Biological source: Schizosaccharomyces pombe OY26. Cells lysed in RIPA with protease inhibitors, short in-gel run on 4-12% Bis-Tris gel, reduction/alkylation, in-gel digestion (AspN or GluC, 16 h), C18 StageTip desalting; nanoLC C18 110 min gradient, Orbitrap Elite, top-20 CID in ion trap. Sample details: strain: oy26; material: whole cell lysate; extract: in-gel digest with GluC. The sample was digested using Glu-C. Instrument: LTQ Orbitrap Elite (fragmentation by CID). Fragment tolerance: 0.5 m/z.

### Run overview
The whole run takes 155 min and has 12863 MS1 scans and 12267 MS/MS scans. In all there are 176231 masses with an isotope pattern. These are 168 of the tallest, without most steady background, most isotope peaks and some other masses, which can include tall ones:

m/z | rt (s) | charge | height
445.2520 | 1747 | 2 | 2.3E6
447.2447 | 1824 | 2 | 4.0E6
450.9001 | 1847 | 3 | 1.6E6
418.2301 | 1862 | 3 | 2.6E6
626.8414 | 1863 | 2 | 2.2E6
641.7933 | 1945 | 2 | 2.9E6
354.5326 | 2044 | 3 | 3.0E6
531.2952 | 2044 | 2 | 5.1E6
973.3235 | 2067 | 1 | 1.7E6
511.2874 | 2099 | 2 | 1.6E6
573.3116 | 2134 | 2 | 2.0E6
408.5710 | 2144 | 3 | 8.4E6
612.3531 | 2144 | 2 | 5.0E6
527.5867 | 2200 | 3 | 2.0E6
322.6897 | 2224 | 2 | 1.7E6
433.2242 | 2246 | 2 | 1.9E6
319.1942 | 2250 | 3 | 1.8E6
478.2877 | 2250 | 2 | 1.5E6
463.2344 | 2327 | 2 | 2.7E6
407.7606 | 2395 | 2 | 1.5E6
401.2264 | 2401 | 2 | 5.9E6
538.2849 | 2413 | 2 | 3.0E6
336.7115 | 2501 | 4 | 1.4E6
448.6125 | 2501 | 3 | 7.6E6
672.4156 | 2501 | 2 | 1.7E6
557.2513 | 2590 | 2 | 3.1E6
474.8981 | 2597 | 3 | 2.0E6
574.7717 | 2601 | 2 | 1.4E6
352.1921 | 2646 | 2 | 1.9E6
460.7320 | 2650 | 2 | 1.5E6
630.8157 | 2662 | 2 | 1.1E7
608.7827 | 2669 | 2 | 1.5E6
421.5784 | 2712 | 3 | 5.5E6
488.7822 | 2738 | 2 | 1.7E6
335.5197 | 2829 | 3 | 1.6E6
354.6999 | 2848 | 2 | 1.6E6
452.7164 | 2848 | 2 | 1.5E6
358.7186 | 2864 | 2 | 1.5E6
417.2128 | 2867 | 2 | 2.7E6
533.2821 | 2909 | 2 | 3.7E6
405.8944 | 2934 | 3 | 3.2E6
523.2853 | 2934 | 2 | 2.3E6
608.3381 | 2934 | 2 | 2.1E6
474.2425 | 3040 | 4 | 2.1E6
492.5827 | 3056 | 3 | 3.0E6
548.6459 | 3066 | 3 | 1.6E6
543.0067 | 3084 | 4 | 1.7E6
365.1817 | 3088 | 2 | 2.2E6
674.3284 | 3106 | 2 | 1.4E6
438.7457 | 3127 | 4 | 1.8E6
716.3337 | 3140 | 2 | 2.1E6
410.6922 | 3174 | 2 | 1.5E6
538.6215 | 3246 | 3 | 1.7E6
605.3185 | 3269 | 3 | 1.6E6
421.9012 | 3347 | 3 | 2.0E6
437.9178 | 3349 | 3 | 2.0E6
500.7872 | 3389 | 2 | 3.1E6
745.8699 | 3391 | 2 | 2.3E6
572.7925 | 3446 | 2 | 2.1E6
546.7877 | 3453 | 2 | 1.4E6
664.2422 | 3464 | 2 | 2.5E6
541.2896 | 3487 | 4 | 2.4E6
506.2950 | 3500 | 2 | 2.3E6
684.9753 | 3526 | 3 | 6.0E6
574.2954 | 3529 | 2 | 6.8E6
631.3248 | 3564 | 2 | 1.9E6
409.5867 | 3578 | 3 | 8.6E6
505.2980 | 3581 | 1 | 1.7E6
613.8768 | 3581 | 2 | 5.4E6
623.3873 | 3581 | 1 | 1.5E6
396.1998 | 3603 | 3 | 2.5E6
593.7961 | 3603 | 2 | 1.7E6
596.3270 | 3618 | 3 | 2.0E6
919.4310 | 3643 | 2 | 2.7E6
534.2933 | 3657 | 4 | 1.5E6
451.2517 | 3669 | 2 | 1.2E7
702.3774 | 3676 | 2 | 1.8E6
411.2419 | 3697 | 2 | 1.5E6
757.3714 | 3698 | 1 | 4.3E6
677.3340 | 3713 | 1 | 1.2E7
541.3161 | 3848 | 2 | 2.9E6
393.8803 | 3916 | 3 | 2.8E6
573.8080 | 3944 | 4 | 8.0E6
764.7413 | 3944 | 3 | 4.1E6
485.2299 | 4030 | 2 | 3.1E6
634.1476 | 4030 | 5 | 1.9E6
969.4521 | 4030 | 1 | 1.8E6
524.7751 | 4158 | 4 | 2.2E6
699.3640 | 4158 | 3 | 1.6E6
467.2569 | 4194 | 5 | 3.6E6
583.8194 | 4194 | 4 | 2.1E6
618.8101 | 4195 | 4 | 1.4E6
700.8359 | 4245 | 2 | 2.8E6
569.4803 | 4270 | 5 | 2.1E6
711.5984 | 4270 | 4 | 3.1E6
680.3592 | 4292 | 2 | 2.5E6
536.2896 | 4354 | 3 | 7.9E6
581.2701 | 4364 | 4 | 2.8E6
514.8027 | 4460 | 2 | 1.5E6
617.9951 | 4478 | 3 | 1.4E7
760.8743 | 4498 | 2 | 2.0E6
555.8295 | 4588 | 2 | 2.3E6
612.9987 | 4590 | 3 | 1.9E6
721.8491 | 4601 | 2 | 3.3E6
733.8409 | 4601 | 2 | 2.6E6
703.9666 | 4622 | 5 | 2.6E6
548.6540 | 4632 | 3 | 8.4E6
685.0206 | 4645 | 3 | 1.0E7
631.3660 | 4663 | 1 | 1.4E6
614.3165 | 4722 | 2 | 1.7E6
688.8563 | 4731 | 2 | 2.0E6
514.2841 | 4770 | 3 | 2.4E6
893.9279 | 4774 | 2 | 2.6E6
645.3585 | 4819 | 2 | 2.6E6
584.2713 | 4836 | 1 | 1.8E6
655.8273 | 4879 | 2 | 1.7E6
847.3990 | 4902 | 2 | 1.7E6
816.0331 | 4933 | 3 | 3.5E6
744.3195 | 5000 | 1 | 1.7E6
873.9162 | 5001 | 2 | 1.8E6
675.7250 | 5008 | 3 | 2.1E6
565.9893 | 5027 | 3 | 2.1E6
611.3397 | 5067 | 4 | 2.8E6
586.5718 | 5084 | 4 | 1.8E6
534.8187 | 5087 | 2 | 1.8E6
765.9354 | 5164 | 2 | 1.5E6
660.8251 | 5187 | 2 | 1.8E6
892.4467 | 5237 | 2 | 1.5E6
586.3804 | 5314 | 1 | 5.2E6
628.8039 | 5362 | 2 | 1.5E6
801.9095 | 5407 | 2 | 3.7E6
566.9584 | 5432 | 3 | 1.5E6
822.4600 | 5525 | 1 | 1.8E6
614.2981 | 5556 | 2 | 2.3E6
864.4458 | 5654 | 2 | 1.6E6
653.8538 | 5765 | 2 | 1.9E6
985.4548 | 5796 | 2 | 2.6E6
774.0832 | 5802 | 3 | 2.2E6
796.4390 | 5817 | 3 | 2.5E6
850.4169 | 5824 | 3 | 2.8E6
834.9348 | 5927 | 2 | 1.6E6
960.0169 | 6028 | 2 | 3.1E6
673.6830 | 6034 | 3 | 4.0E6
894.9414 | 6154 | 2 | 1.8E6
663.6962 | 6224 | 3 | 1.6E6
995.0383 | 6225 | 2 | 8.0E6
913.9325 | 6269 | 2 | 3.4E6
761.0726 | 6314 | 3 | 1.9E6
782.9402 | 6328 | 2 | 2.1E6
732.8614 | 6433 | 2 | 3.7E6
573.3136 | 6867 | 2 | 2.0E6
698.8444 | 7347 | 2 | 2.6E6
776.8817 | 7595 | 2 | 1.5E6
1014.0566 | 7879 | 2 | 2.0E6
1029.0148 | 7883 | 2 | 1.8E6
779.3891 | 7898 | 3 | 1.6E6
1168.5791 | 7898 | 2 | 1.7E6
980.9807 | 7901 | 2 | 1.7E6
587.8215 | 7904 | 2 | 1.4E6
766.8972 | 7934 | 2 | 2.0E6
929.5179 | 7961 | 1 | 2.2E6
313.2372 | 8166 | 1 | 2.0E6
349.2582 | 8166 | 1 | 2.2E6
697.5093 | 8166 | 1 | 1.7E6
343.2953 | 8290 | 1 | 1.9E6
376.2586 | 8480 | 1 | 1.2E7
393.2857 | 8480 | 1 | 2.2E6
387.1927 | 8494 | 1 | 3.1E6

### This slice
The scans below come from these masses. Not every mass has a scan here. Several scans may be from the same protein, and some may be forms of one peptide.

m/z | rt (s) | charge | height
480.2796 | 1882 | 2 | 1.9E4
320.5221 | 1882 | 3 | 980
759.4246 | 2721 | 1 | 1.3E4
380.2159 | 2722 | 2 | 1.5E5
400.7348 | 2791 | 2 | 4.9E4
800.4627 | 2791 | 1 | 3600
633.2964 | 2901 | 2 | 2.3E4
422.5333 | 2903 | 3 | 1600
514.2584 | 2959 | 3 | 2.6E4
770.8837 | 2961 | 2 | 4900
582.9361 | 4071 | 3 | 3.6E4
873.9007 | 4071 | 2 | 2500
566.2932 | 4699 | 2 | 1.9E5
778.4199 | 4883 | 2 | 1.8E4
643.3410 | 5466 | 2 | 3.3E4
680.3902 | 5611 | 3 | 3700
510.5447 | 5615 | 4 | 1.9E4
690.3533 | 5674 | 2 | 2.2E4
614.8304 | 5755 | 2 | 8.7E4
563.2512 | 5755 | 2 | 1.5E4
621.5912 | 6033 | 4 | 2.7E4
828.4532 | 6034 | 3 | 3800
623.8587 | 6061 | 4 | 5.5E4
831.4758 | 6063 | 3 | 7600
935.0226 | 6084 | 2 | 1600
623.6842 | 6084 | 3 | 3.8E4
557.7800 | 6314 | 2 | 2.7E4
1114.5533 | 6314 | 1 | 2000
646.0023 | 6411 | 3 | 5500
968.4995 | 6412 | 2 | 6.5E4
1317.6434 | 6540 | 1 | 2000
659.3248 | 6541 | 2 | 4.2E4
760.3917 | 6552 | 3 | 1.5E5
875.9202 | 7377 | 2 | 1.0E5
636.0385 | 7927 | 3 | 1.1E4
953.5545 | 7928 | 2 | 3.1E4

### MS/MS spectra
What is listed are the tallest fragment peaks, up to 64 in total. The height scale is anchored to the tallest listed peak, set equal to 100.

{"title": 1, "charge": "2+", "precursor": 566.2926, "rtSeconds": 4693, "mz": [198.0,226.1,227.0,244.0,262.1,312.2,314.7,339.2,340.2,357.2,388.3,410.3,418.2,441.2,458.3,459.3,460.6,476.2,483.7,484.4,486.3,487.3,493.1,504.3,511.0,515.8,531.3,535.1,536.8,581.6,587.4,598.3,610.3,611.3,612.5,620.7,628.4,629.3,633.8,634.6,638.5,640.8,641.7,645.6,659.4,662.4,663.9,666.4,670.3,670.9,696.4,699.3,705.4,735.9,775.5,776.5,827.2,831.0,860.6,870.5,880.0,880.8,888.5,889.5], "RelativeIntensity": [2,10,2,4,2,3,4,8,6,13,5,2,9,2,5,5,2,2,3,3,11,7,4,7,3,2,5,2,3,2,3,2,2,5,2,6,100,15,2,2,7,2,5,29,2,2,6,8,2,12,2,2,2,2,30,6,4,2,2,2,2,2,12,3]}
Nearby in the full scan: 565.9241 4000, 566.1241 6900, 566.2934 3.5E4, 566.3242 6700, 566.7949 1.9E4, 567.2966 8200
Identified fragments: [(262.1, "y2"), (418.2, "y3"), (531.3, "y4"), (628.4, "y5"), (314.7, "y5^2"), (775.5, "y6"), (888.5, "y7"), (357.2, "b3"), (504.3, "b4"), (610.3, "y5-H2O"), (611.3, "y5-NH3"), (226.1, "b2-H2O"), (339.2, "b3-H2O"), (486.3, "b4-H2O"), (696.4, "b6-H2O"), (476.2, "a4"), (612.5, "y5-NH3 13C"), (629.3, "y5 13C"), (776.5, "y6 13C"), (889.5, "y7 13C")]
Potential peptides: {"QDIFPIRNE": "99%"}

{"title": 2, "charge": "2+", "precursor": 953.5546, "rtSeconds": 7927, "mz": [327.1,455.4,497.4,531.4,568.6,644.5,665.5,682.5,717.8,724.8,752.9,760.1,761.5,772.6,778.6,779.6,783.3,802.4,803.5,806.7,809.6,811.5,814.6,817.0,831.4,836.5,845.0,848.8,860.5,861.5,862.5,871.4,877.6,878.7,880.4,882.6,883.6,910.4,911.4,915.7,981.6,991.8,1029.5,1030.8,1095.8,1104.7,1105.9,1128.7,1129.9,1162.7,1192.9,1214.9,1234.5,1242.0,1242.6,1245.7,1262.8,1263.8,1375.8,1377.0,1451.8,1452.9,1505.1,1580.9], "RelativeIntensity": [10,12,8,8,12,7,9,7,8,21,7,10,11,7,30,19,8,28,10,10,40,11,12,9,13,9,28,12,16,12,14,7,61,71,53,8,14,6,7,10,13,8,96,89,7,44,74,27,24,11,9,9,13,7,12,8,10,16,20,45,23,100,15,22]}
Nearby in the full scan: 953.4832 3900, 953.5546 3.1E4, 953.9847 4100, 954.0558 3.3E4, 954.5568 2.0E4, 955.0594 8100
Identified fragments: [(531.4, "y5"), (644.5, "y6"), (802.4, "y8"), (1029.5, "y10"), (1128.7, "y11"), (1451.8, "y14"), (327.1, "b3"), (665.5, "b6"), (778.6, "b7"), (877.6, "b8"), (1104.7, "b10"), (1262.8, "b12"), (1375.8, "b13"), (761.5, "b7-NH3"), (860.5, "b8-NH3"), (1245.7, "b12-NH3"), (779.6, "b7 13C"), (803.5, "y8 13C"), (861.5, "b8-NH3 13C"), (1129.9, "y11 13C")]
Potential peptides: {"NVLQPLLVNISAIQLAAE": "99%"}

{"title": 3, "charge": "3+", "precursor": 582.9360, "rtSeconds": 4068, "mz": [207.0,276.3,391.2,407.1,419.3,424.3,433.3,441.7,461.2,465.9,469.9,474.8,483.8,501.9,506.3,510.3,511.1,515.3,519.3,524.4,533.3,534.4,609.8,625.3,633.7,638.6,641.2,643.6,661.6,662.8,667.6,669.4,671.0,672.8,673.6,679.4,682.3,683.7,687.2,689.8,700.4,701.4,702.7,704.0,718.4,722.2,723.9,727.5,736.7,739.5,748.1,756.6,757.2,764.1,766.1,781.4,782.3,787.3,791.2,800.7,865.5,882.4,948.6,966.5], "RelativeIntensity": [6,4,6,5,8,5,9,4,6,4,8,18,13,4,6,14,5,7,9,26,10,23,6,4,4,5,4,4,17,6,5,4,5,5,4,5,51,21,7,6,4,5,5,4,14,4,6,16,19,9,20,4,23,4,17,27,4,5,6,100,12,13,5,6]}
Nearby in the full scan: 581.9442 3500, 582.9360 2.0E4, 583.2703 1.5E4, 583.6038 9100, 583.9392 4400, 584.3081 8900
Identified fragments: [(276.3, "y2"), (682.3, "y5"), (781.4, "y6"), (391.2, "y6^2"), (882.4, "y7"), (441.7, "y7^2"), (515.3, "y8^2"), (757.2, "y13^2"), (519.3, "b4"), (718.4, "b7"), (865.5, "b8"), (433.3, "b8^2"), (966.5, "b9"), (483.8, "b9^2"), (533.3, "b10^2"), (671.0, "b12^2"), (736.7, "b13^2"), (800.7, "b14^2"), (748.1, "y13-H2O^2"), (700.4, "b7-H2O"), (474.8, "b9-H2O^2"), (524.4, "b10-H2O^2"), (727.5, "b13-H2O^2"), (782.3, "y6 13C")]
Potential peptides: {"SFQRAAGFTVDC[Carbamidomethyl]MKE": "99%"}

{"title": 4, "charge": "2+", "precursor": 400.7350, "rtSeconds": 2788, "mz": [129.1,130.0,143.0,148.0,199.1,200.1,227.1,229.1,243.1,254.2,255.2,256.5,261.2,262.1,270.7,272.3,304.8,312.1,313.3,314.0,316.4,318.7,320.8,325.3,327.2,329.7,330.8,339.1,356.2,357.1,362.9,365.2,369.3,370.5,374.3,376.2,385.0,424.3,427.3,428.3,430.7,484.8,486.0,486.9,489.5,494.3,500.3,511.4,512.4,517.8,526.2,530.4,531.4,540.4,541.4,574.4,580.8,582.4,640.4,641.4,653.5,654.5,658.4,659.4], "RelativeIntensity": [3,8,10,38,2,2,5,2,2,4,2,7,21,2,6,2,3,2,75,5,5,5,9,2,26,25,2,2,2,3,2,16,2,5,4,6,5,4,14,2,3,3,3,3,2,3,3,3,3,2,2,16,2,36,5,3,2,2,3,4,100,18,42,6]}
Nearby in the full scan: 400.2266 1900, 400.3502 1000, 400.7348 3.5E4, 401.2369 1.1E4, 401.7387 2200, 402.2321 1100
Identified fragments: [(148.0, "y1"), (261.2, "y2"), (374.3, "y3"), (530.4, "y4"), (658.4, "y5"), (329.7, "y5^2"), (365.2, "y6^2"), (143.0, "b2"), (427.3, "b4"), (540.4, "b5"), (653.5, "b6"), (327.2, "b6^2"), (640.4, "y5-H2O"), (641.4, "y5-NH3"), (320.8, "y5-H2O^2"), (254.2, "b3-NH3"), (428.3, "b4 13C"), (531.4, "y4 13C"), (541.4, "b5 13C"), (654.5, "b6 13C"), (659.4, "y5 13C")]
Potential peptides: {"AAQRLLE": "99%"}

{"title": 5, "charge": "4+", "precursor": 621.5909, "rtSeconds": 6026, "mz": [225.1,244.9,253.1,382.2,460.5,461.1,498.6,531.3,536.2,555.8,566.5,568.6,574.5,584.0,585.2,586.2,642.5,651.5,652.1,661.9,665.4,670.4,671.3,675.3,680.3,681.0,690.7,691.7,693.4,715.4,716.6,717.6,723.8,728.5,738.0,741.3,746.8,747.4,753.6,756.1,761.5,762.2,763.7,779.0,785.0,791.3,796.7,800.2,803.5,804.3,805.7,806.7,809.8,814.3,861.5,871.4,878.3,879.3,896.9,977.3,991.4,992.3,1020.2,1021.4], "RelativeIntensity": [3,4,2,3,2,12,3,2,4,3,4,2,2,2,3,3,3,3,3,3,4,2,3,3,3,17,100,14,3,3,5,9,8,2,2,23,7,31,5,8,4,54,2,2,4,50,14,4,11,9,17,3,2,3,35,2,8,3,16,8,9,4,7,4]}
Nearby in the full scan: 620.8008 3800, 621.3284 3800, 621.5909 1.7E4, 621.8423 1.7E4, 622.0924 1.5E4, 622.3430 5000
Identified fragments: [(715.4, "y7"), (814.3, "y8"), (690.7, "y13^2"), (461.1, "y13^3"), (803.5, "y15^2"), (861.5, "y16^2"), (896.9, "y17^2"), (1020.2, "y19^2"), (791.3, "y22^3"), (878.3, "b8"), (991.4, "b9"), (717.6, "y20-H2O^3"), (747.4, "y14^2 or b21^3"), (762.2, "y21^3 or b14-H2O^2"), (879.3, "b8 13C"), (992.3, "b9 13C")]
Potential peptides: {"LSDESC[Carbamidomethyl]ADILPLVKKVTKAIGPE": "99%"}

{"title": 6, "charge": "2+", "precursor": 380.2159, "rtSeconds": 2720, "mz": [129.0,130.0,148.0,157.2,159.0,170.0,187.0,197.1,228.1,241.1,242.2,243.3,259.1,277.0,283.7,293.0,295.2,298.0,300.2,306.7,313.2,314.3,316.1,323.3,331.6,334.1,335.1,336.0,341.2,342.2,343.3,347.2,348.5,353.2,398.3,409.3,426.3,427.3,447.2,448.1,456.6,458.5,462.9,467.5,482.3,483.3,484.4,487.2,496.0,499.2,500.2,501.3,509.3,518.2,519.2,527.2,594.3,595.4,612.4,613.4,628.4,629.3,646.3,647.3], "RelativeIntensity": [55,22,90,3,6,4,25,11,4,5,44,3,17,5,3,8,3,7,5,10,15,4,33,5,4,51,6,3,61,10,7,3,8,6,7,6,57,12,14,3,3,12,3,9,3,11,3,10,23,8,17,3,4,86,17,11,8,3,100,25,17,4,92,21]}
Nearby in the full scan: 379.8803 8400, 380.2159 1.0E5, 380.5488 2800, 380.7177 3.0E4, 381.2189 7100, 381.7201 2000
Identified fragments: [(148.0, "y1"), (277.0, "y2"), (334.1, "y3"), (447.2, "y4"), (518.2, "y5"), (646.3, "y6"), (242.2, "b2"), (313.2, "b3"), (426.3, "b4"), (483.3, "b5"), (612.4, "b6"), (306.7, "b6^2"), (259.1, "y2-H2O"), (316.1, "y3-H2O"), (500.2, "y5-H2O"), (628.4, "y6-H2O"), (295.2, "b3-H2O"), (409.3, "b4-NH3"), (594.3, "b6-H2O"), (398.3, "a4"), (427.3, "b4 13C"), (448.1, "y4 13C"), (484.4, "b5 13C"), (501.3, "y5-H2O 13C"), (519.2, "y5 13C"), (613.4, "b6 13C"), (647.3, "y6 13C")]
Potential peptides: {"IKALGEE": "99%"}

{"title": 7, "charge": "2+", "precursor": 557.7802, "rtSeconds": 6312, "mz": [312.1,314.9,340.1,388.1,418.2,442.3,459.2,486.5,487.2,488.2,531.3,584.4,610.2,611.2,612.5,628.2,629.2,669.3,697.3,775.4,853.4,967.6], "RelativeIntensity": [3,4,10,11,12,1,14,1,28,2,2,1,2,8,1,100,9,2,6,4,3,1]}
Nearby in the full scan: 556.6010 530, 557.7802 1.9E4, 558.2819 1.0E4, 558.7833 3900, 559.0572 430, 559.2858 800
Against scan 1, the neutral mass is about 17.02 Da lighter. Recurring here: scan 1's y3, y4, y5, y5^2 and y6. Shifted by that mass: scan 1's b3 to 340.1, b4 to 487.2.
Identified fragments: [(418.2, "y3"), (531.3, "y4"), (628.2, "y5"), (314.9, "y5^2"), (775.4, "y6"), (388.1, "y6^2"), (340.1, "b3"), (487.2, "b4"), (697.3, "b6"), (853.4, "b7"), (611.2, "y5-NH3"), (312.1, "a3"), (459.2, "a4"), (488.2, "b4 13C"), (629.2, "y5 13C")]
Potential peptides: {"[Gln->pyro-Glu]-QDIFPIRNE": "99%"}

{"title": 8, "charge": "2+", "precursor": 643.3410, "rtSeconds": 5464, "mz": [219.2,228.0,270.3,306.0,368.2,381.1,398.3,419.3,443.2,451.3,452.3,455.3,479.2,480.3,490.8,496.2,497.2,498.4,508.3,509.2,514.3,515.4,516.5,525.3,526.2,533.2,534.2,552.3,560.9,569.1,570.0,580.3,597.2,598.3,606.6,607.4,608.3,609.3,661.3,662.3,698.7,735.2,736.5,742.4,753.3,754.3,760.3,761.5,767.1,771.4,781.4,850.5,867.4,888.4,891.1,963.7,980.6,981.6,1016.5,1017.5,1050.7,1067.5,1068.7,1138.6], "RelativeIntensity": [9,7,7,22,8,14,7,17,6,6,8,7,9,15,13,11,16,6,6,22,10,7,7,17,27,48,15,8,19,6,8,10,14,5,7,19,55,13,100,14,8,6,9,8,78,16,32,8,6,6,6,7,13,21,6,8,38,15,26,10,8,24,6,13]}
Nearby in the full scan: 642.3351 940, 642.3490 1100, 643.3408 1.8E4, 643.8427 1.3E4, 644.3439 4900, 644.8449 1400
Identified fragments: [(219.2, "y2"), (306.0, "y3"), (419.3, "y4"), (533.2, "y5"), (661.3, "y6"), (760.3, "y7"), (888.4, "y8"), (1016.5, "y9"), (270.3, "b3"), (398.3, "b4"), (526.2, "b5"), (753.3, "b7"), (867.4, "b8"), (980.6, "b9"), (1067.5, "b10"), (1138.6, "b11"), (742.4, "y7-H2O"), (381.1, "b4-NH3"), (508.3, "b5-H2O"), (509.2, "b5-NH3"), (607.4, "b6-H2O"), (608.3, "b6-NH3"), (850.5, "b8-NH3"), (534.2, "y5 13C"), (609.3, "b6-NH3 13C"), (662.3, "y6 13C"), (754.3, "b7 13C"), (761.5, "y7 13C"), (981.6, "b9 13C"), (1017.5, "y9 13C"), (1068.7, "b10 13C")]
Potential peptides: {"GLVQQVQNLSAE": "99%"}

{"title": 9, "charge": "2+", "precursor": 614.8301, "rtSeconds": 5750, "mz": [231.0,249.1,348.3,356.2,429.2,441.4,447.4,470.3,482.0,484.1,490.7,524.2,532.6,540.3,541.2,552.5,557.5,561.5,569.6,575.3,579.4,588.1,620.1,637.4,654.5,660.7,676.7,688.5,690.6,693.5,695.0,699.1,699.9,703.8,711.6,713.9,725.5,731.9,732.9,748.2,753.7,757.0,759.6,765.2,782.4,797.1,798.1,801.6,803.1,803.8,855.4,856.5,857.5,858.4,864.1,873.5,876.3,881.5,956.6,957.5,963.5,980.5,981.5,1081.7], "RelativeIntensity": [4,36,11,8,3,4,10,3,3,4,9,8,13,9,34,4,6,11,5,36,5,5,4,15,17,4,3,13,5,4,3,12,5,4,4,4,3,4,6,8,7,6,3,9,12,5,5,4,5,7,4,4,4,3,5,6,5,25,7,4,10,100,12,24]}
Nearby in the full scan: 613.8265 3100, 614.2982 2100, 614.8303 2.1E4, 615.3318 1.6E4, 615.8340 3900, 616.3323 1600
Identified fragments: [(249.1, "y2"), (348.3, "y3"), (447.4, "y4"), (575.3, "y5"), (688.5, "y6"), (873.5, "y8"), (356.2, "b4"), (470.3, "b5"), (541.2, "b6"), (654.5, "b7"), (782.4, "b8"), (881.5, "b9"), (980.5, "b10"), (1081.7, "b11"), (231.0, "y2-H2O"), (429.2, "y4-H2O"), (855.4, "y8-H2O"), (524.2, "b6-NH3"), (637.4, "b7-NH3"), (963.5, "b10-NH3"), (981.5, "b10 13C")]
Potential peptides: {"NAGLNAIQVVTE": "99%"}

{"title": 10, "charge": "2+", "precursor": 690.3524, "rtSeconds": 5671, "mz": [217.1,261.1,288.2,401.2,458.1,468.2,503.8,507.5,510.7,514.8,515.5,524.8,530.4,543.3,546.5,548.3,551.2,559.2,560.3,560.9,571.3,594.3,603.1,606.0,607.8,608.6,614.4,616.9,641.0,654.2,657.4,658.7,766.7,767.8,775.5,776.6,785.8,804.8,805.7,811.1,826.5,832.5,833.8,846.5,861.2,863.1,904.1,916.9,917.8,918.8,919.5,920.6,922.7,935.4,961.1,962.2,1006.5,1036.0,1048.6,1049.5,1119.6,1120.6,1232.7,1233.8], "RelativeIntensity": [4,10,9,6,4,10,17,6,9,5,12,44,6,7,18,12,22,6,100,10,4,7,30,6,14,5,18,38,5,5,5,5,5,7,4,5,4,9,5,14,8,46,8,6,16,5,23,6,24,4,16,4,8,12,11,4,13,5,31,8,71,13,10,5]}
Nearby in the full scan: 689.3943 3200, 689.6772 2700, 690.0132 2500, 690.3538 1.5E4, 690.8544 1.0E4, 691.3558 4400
Identified fragments: [(261.1, "y2"), (548.3, "y5"), (614.4, "b5"), (832.5, "b7"), (919.5, "b8"), (1048.6, "b9"), (524.8, "b9^2"), (1119.6, "b10"), (560.3, "b10^2"), (1232.7, "b11"), (616.9, "b11^2"), (530.4, "y5-H2O"), (657.4, "a6"), (920.6, "b8 13C"), (1049.5, "b9 13C"), (1120.6, "b10 13C"), (1233.8, "b11 13C")]
Potential peptides: {"AIC[Carbamidomethyl]IRAFSEALE": "99%"}

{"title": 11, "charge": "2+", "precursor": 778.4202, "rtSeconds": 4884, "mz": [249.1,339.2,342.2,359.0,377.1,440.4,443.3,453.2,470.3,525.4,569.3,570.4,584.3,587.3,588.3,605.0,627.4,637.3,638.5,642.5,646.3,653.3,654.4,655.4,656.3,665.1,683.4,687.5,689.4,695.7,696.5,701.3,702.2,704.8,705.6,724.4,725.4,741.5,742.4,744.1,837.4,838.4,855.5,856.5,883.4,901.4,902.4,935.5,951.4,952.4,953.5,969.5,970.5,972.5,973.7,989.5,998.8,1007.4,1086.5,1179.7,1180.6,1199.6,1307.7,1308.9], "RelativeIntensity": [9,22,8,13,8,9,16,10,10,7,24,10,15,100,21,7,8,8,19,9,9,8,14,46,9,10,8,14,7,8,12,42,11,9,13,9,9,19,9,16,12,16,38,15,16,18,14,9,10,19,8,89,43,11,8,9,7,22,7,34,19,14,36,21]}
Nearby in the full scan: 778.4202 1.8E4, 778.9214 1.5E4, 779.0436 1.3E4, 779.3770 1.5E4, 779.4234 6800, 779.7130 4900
Identified fragments: [(249.1, "y2"), (377.1, "y3"), (587.3, "y5"), (701.3, "y6"), (901.4, "y8"), (972.5, "y9"), (1086.5, "y10"), (1199.6, "y11"), (470.3, "b4"), (584.3, "b5"), (655.4, "b6"), (855.5, "b8"), (969.5, "b9"), (1179.7, "b11"), (1307.7, "b12"), (654.4, "b12^2"), (569.3, "y5-H2O"), (683.4, "y6-H2O"), (883.4, "y8-H2O"), (339.2, "b3-H2O"), (453.2, "b4-NH3"), (637.3, "b6-H2O"), (724.4, "b7-H2O"), (725.4, "b7-NH3"), (837.4, "b8-H2O"), (838.4, "b8-NH3"), (951.4, "b9-H2O"), (952.4, "b9-NH3"), (627.4, "a6"), (570.4, "y5-H2O 13C"), (588.3, "y5 13C"), (656.3, "b6 13C"), (702.2, "y6 13C"), (856.5, "b8 13C"), (953.5, "b9-NH3 13C"), (970.5, "b9 13C"), (1180.6, "b11 13C"), (1308.9, "b12 13C")]
Potential peptides: {"VEKLNASLNPLQTE": "99%"}

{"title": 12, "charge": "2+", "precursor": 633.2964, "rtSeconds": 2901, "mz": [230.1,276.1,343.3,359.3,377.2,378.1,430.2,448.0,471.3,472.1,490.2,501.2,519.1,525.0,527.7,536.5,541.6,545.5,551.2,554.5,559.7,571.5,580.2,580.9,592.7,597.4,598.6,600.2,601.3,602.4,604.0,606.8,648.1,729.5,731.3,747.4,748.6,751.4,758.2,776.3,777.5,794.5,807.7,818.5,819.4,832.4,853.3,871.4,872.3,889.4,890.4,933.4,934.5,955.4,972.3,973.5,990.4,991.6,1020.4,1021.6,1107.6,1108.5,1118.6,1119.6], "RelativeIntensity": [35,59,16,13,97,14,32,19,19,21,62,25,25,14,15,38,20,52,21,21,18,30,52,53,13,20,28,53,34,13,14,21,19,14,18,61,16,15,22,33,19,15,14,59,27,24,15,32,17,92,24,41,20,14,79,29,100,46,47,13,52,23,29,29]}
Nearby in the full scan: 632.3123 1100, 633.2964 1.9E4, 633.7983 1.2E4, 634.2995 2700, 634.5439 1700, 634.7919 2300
Identified fragments: [(276.1, "y2"), (377.2, "y3"), (490.2, "y4"), (747.4, "y6"), (818.5, "y7"), (933.4, "y8"), (1020.4, "y9"), (1107.6, "y10"), (554.5, "y10^2"), (448.0, "b5"), (519.1, "b6"), (648.1, "b7"), (776.3, "b8"), (889.4, "b9"), (990.4, "b10"), (1118.6, "b11"), (559.7, "b11^2"), (430.2, "b5-H2O"), (501.2, "b6-H2O"), (758.2, "b8-H2O"), (871.4, "b9-H2O"), (378.1, "y3 13C"), (748.6, "y6 13C"), (777.5, "b8 13C"), (819.4, "y7 13C"), (872.3, "b9-H2O 13C"), (890.4, "b9 13C"), (934.5, "y8 13C"), (991.6, "b10 13C"), (1108.5, "y10 13C")]
Potential peptides: {"SASSDAEQITKE": "99%"}

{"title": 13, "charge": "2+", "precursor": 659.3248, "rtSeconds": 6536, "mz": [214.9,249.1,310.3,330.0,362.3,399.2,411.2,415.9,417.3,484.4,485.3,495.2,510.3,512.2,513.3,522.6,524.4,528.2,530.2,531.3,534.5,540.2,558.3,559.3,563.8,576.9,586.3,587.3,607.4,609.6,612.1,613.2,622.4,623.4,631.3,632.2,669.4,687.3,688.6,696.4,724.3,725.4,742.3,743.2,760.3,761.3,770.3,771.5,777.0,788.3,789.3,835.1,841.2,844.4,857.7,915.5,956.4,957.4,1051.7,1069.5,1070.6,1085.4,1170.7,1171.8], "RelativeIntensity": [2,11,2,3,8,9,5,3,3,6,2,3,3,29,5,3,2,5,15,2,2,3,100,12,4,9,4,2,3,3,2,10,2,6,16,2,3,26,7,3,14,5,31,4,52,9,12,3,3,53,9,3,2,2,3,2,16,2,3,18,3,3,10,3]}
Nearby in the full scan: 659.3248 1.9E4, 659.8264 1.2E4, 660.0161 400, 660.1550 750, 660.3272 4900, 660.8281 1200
Identified fragments: [(249.1, "y2"), (558.3, "y5"), (687.3, "y6"), (788.3, "y7"), (214.9, "b2"), (330.0, "b3"), (417.3, "b4"), (530.2, "b5"), (631.3, "b6"), (760.3, "b7"), (956.4, "b9"), (1069.5, "b10"), (540.2, "y5-H2O"), (770.3, "y7-H2O"), (1085.4, "y10-H2O"), (399.2, "b4-H2O"), (512.2, "b5-H2O"), (613.2, "b6-H2O"), (742.3, "b7-H2O"), (513.3, "b5-H2O 13C"), (531.3, "b5 13C"), (559.3, "y5 13C"), (632.2, "b6 13C"), (743.2, "b7-H2O 13C"), (761.3, "b7 13C"), (771.5, "y7-H2O 13C"), (789.3, "y7 13C"), (957.4, "b9 13C"), (1070.6, "b10 13C")]
Potential peptides: {"DVDSITEPVLTE": "99%"}

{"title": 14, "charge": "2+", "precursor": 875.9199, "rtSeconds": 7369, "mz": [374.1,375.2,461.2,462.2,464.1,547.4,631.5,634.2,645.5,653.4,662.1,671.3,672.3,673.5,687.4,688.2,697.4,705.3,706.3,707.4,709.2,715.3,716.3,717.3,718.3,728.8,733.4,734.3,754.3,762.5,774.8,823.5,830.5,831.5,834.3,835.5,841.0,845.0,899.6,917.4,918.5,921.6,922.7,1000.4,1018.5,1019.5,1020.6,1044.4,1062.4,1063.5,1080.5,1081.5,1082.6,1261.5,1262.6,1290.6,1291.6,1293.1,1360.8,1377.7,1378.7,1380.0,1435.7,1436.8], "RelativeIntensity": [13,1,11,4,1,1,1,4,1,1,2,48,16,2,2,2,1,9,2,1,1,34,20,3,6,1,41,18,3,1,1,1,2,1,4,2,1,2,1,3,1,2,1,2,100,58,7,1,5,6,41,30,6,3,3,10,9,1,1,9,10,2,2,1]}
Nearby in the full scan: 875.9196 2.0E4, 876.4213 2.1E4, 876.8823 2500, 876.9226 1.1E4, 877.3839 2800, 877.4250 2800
Identified fragments: [(374.1, "y3"), (461.2, "y4"), (671.3, "y6"), (834.3, "y7"), (1018.5, "y9"), (1261.5, "y11"), (733.4, "b7"), (830.5, "b8"), (917.4, "b9"), (1080.5, "b10"), (1290.6, "b12"), (1377.7, "b13"), (1000.4, "y9-H2O"), (715.3, "b7-H2O"), (1062.4, "b10-H2O"), (1063.5, "b10-NH3"), (705.3, "a7"), (1262.6, "a12"), (375.2, "y3 13C"), (672.3, "y6 13C"), (716.3, "b7-H2O 13C"), (734.3, "b7 13C"), (831.5, "b8 13C"), (835.5, "y7 13C"), (918.5, "b9 13C"), (1019.5, "y9 13C"), (1081.5, "b10 13C"), (1291.6, "b12 13C")]
Potential peptides: {"YGLGVGWPSYPISPEE": "99%"}

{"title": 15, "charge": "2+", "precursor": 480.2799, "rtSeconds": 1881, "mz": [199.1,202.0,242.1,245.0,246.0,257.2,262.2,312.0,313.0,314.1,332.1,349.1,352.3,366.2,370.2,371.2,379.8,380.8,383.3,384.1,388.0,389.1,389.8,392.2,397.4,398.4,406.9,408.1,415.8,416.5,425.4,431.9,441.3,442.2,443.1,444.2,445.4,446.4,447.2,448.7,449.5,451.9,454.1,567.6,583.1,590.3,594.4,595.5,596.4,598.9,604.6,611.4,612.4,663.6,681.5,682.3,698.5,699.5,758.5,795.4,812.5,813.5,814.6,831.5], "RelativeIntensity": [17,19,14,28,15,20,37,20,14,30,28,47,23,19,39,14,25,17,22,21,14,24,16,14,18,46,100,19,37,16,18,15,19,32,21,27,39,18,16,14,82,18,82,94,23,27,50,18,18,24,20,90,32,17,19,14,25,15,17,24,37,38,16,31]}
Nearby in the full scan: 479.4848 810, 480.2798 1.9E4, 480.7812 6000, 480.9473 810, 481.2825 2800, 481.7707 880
Identified fragments: [(262.2, "y2"), (349.1, "y3"), (590.3, "y5"), (831.5, "y7"), (416.5, "y7^2"), (257.2, "b2"), (370.2, "b3"), (611.4, "b5"), (698.5, "b6"), (812.5, "b7"), (406.9, "b7^2"), (332.1, "y3-NH3"), (352.3, "b3-H2O"), (681.5, "b6-NH3"), (612.4, "b5 13C")]
Potential peptides: {"KKLLQSNE": "99%"}

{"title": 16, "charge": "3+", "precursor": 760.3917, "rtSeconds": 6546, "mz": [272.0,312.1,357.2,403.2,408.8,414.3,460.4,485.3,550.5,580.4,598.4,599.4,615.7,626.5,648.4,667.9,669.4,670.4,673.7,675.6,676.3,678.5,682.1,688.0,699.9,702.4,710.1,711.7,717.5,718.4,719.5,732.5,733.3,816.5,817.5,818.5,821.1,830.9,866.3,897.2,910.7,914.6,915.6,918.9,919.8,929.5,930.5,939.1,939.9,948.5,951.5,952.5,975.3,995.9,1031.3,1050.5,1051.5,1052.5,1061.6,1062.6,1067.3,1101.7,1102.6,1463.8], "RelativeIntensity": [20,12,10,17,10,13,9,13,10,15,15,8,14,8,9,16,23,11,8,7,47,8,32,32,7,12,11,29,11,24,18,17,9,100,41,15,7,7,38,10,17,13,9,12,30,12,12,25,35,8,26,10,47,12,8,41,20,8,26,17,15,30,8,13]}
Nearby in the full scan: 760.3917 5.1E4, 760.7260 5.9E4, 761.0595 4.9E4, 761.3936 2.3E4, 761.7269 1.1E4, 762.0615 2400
Identified fragments: [(460.4, "y4"), (816.5, "y7"), (408.8, "y7^2"), (929.5, "y8"), (1101.7, "y10"), (615.7, "y11^2"), (939.1, "y16^2"), (626.5, "y16^3"), (995.9, "y17^2"), (717.5, "y18^3"), (403.2, "b3"), (951.5, "b7"), (1050.5, "b8"), (676.3, "b11^2"), (1463.8, "b12"), (732.5, "b12^2"), (910.7, "b15^2"), (1031.3, "b17^2"), (688.0, "b17^3"), (702.4, "y6-NH3"), (272.0, "b2-H2O"), (817.5, "y7 13C"), (952.5, "b7 13C"), (1051.5, "b8 13C"), (1102.6, "y10 13C")]
Potential peptides: {"[Acetyl]-SC[Carbamidomethyl]IFC[Carbamidomethyl]KIVKGDIPC[Carbamidomethyl]VKLAE": "99%"}

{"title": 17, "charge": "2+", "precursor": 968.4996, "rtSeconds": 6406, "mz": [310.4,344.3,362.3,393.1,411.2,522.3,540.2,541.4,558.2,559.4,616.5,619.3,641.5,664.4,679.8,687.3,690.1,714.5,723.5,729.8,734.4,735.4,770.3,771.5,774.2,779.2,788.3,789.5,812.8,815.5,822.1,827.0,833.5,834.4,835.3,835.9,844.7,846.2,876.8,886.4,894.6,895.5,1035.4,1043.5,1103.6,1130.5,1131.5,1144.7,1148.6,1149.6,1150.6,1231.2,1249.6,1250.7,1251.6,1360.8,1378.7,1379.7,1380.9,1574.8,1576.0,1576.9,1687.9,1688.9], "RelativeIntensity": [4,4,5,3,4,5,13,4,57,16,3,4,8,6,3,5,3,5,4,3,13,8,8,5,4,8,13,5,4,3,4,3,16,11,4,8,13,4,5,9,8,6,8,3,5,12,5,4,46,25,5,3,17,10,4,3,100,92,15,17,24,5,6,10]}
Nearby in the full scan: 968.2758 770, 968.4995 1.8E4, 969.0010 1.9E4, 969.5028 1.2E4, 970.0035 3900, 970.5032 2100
Against scan 13, the neutral mass is about 618.35 Da heavier. Shared peaks include scan 13's y5, y6 and y7. Moved by the same mass: that scan's b2 to 833.5 (b7 here), b4 to 1035.4 (b9 here), b5 to 1148.6 (b10 here), b6 to 1249.6 (b11 here), b7 to 1378.7 (b12 here).
Identified fragments: [(362.3, "y3"), (558.2, "y5"), (687.3, "y6"), (788.3, "y7"), (1103.6, "y10"), (619.3, "b5"), (734.4, "b6"), (833.5, "b7"), (1035.4, "b9"), (1148.6, "b10"), (1249.6, "b11"), (1378.7, "b12"), (1574.8, "b14"), (344.3, "y3-H2O"), (540.2, "y5-H2O"), (770.3, "y7-H2O"), (815.5, "b7-H2O"), (1130.5, "b10-H2O"), (844.7, "y15^2 or b15^2"), (541.4, "y5-H2O 13C"), (735.4, "b6 13C"), (771.5, "y7-H2O 13C"), (834.4, "b7 13C"), (1149.6, "b10 13C"), (1250.7, "b11 13C"), (1379.7, "b12 13C")]
Potential peptides: {"TFRTLDVDSITEPVLTE": "98%"}

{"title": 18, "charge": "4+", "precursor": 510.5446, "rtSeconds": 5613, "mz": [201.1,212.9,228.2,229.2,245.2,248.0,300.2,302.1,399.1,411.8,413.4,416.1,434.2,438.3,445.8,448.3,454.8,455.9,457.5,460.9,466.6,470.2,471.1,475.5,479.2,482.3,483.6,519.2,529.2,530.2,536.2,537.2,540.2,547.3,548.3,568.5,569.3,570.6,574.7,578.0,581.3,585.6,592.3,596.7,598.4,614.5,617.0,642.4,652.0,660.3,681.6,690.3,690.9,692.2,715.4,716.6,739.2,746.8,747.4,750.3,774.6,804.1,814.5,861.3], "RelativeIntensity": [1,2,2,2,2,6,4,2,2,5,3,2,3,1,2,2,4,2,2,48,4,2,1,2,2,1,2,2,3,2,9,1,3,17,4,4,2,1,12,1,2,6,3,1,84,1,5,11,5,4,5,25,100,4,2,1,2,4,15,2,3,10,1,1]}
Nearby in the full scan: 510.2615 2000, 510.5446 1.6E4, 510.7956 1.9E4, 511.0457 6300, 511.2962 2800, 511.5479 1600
Relative to scan 5, this peptide measures about 444.19 Da lighter. Shared peaks include scan 5's y13^2 and y13^3. Shifted by that mass: that scan's b8 to 434.2 (b4 here), b9 to 547.3 (b5 here).
Identified fragments: [(585.6, "y11^2"), (690.9, "y13^2"), (460.9, "y13^3"), (747.4, "y14^2"), (574.7, "y16^3"), (598.4, "y17^3"), (248.0, "b2"), (434.2, "b4"), (547.3, "b5"), (660.3, "b6"), (529.2, "b5-H2O"), (536.2, "y10^2 or y15^3"), (642.4, "b6-H2O or y12^2"), (548.3, "b5 13C")]
Potential peptides: {"SC[Carbamidomethyl]ADILPLVKKVTKAIGPE": "99%"}

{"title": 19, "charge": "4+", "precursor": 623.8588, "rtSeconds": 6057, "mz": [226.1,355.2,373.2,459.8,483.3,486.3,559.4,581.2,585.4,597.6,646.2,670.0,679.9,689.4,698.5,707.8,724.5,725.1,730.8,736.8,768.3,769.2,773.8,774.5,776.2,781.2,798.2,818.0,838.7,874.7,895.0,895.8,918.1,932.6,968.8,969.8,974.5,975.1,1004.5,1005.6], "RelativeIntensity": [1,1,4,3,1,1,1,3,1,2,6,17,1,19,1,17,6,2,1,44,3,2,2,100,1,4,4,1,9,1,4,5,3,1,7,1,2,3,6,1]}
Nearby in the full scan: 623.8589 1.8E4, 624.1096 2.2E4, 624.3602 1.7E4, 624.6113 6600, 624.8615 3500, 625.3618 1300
Identified fragments: [(689.4, "y13^2"), (459.8, "y13^3"), (724.5, "y14^2"), (781.2, "y15^2"), (838.7, "y16^2"), (895.0, "y17^2"), (968.8, "y18^2"), (646.2, "y18^3"), (736.8, "y21^3"), (774.5, "y22^3"), (670.0, "y19^3 or b20^3"), (707.8, "y20^3 or b21^3")]
Potential peptides: {"TALSLAFLDIAPTSKGHALVIPKE": "99%"}

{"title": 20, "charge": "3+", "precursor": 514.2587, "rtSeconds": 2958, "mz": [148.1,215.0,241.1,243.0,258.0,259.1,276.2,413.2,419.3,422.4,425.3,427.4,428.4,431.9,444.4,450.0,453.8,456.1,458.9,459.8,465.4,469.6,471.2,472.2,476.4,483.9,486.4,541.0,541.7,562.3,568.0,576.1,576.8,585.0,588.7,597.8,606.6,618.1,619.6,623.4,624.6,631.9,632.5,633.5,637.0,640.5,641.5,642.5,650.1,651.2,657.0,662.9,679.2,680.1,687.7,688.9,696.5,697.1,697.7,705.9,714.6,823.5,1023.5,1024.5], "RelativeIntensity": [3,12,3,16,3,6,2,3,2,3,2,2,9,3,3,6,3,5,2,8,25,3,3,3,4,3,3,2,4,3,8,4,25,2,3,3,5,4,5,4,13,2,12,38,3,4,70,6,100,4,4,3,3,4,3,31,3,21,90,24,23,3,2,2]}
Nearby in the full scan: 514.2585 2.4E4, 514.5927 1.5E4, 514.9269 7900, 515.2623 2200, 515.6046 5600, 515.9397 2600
Identified fragments: [(148.1, "y1"), (276.2, "y2"), (428.4, "y7^2"), (650.1, "y11^2"), (714.6, "y12^2"), (243.0, "b2"), (444.4, "b8^2"), (1024.5, "b9"), (576.8, "b10^2"), (633.5, "b11^2"), (697.7, "b12^2"), (465.4, "b12^3"), (425.3, "b4-H2O"), (624.6, "b11-H2O^2"), (215.0, "a2")]
Potential peptides: {"IESLKDSNHQLQE": "99%"}

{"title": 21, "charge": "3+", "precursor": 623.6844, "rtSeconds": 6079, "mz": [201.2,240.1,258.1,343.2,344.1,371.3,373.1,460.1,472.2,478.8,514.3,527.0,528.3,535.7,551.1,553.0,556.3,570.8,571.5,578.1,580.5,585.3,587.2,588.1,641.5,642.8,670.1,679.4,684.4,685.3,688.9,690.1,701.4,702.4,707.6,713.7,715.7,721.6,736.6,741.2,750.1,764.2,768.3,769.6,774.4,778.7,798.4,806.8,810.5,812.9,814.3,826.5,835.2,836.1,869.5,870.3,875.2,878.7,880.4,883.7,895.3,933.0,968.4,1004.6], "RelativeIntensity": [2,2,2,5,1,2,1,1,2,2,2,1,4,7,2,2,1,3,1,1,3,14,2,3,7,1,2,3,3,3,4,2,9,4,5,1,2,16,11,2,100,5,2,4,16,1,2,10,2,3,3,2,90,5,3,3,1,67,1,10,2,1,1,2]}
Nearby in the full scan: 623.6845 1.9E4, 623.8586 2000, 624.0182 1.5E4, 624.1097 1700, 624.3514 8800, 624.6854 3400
Identified fragments: [(814.3, "y7"), (641.5, "y11^2"), (721.6, "y12^2"), (750.1, "y13^2"), (806.8, "y14^2"), (835.2, "y15^2"), (878.7, "y16^2"), (201.2, "b2"), (258.1, "b3"), (478.8, "b9^2"), (528.3, "b10^2"), (585.3, "y10^2 or b11^2"), (701.4, "y6 or b7")]
Potential peptides: {"ISGIGC[Carbamidomethyl]IVRVLNSRPDL": "99%"}

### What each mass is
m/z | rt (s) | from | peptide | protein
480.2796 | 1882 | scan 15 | KKLLQSNE | nup211
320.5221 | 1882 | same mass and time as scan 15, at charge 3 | KKLLQSNE | nup211
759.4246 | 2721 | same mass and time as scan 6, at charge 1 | IKALGEE | hnt1
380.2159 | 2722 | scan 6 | IKALGEE | hnt1
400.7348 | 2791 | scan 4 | AAQRLLE | cct4
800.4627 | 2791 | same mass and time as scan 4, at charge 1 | AAQRLLE | cct4
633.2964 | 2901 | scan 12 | SASSDAEQITKE | nup211
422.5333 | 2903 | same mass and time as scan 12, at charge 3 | SASSDAEQITKE | nup211
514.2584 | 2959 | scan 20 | IESLKDSNHQLQE | nup211
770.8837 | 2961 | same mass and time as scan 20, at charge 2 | IESLKDSNHQLQE | nup211
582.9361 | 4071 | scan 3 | SFQRAAGFTVDC[Carbamidomethyl]MKE | cct4
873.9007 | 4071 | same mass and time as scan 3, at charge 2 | SFQRAAGFTVDC[Carbamidomethyl]MKE | cct4
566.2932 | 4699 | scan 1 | QDIFPIRNE | arc5
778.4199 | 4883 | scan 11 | VEKLNASLNPLQTE | nup211
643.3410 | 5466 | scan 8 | GLVQQVQNLSAE | nup211
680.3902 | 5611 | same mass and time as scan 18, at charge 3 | SC[Carbamidomethyl]ADILPLVKKVTKAIGPE | hnt1
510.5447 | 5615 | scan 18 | SC[Carbamidomethyl]ADILPLVKKVTKAIGPE | hnt1
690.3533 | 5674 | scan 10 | AIC[Carbamidomethyl]IRAFSEALE | cct4
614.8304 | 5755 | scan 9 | NAGLNAIQVVTE | cct4
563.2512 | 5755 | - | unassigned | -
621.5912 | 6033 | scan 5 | LSDESC[Carbamidomethyl]ADILPLVKKVTKAIGPE | hnt1
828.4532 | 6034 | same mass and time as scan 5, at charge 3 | LSDESC[Carbamidomethyl]ADILPLVKKVTKAIGPE | hnt1
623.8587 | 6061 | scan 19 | TALSLAFLDIAPTSKGHALVIPKE | hnt1
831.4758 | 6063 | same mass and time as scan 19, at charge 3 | TALSLAFLDIAPTSKGHALVIPKE | hnt1
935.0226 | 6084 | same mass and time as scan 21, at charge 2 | ISGIGC[Carbamidomethyl]IVRVLNSRPDL | arc5
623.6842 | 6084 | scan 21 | ISGIGC[Carbamidomethyl]IVRVLNSRPDL | arc5
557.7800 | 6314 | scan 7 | [Gln->pyro-Glu]-QDIFPIRNE | arc5
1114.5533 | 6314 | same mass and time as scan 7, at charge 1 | [Gln->pyro-Glu]-QDIFPIRNE | arc5
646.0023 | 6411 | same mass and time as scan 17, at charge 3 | TFRTLDVDSITEPVLTE | arc5
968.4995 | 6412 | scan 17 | TFRTLDVDSITEPVLTE | arc5
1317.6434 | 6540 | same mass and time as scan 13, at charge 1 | DVDSITEPVLTE | arc5
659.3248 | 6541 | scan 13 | DVDSITEPVLTE | arc5
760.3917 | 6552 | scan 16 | [Acetyl]-SC[Carbamidomethyl]IFC[Carbamidomethyl]KIVKGDIPC[Carbamidomethyl]VKLAE | hnt1
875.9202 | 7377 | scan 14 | YGLGVGWPSYPISPEE | hnt1
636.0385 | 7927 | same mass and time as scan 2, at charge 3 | NVLQPLLVNISAIQLAAE | cct4
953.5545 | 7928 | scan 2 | NVLQPLLVNISAIQLAAE | cct4

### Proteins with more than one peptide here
- Scans 1, 7, 13, 17 and 21: 4 peptides of Actin-related protein 2/3 complex subunit 5 (arc5, Q10316). These scans cover residues 2-27 and 136-152 of its 152 residues.
- Scans 2, 3, 4, 9 and 10: 5 peptides of T-complex protein 1 subunit delta (cct4, P50999). These scans cover residues 123-137, 420-426, 436-447, 456-467 and 495-512 of its 527 residues.
- Scans 5, 6, 14, 16, 18 and 19: 6 peptides of Adenosine 5'-monophosphoramidase hnt1 (hnt1, O94586). These scans cover residues 2-44, 52-74 and 105-127 of its 133 residues.
- Scans 8, 11, 12, 15 and 20: 5 peptides of Nucleoporin nup211 (nup211, O74424). These scans cover residues 71-78, 1297-1310, 1460-1484 and 1539-1550 of its 1837 residues.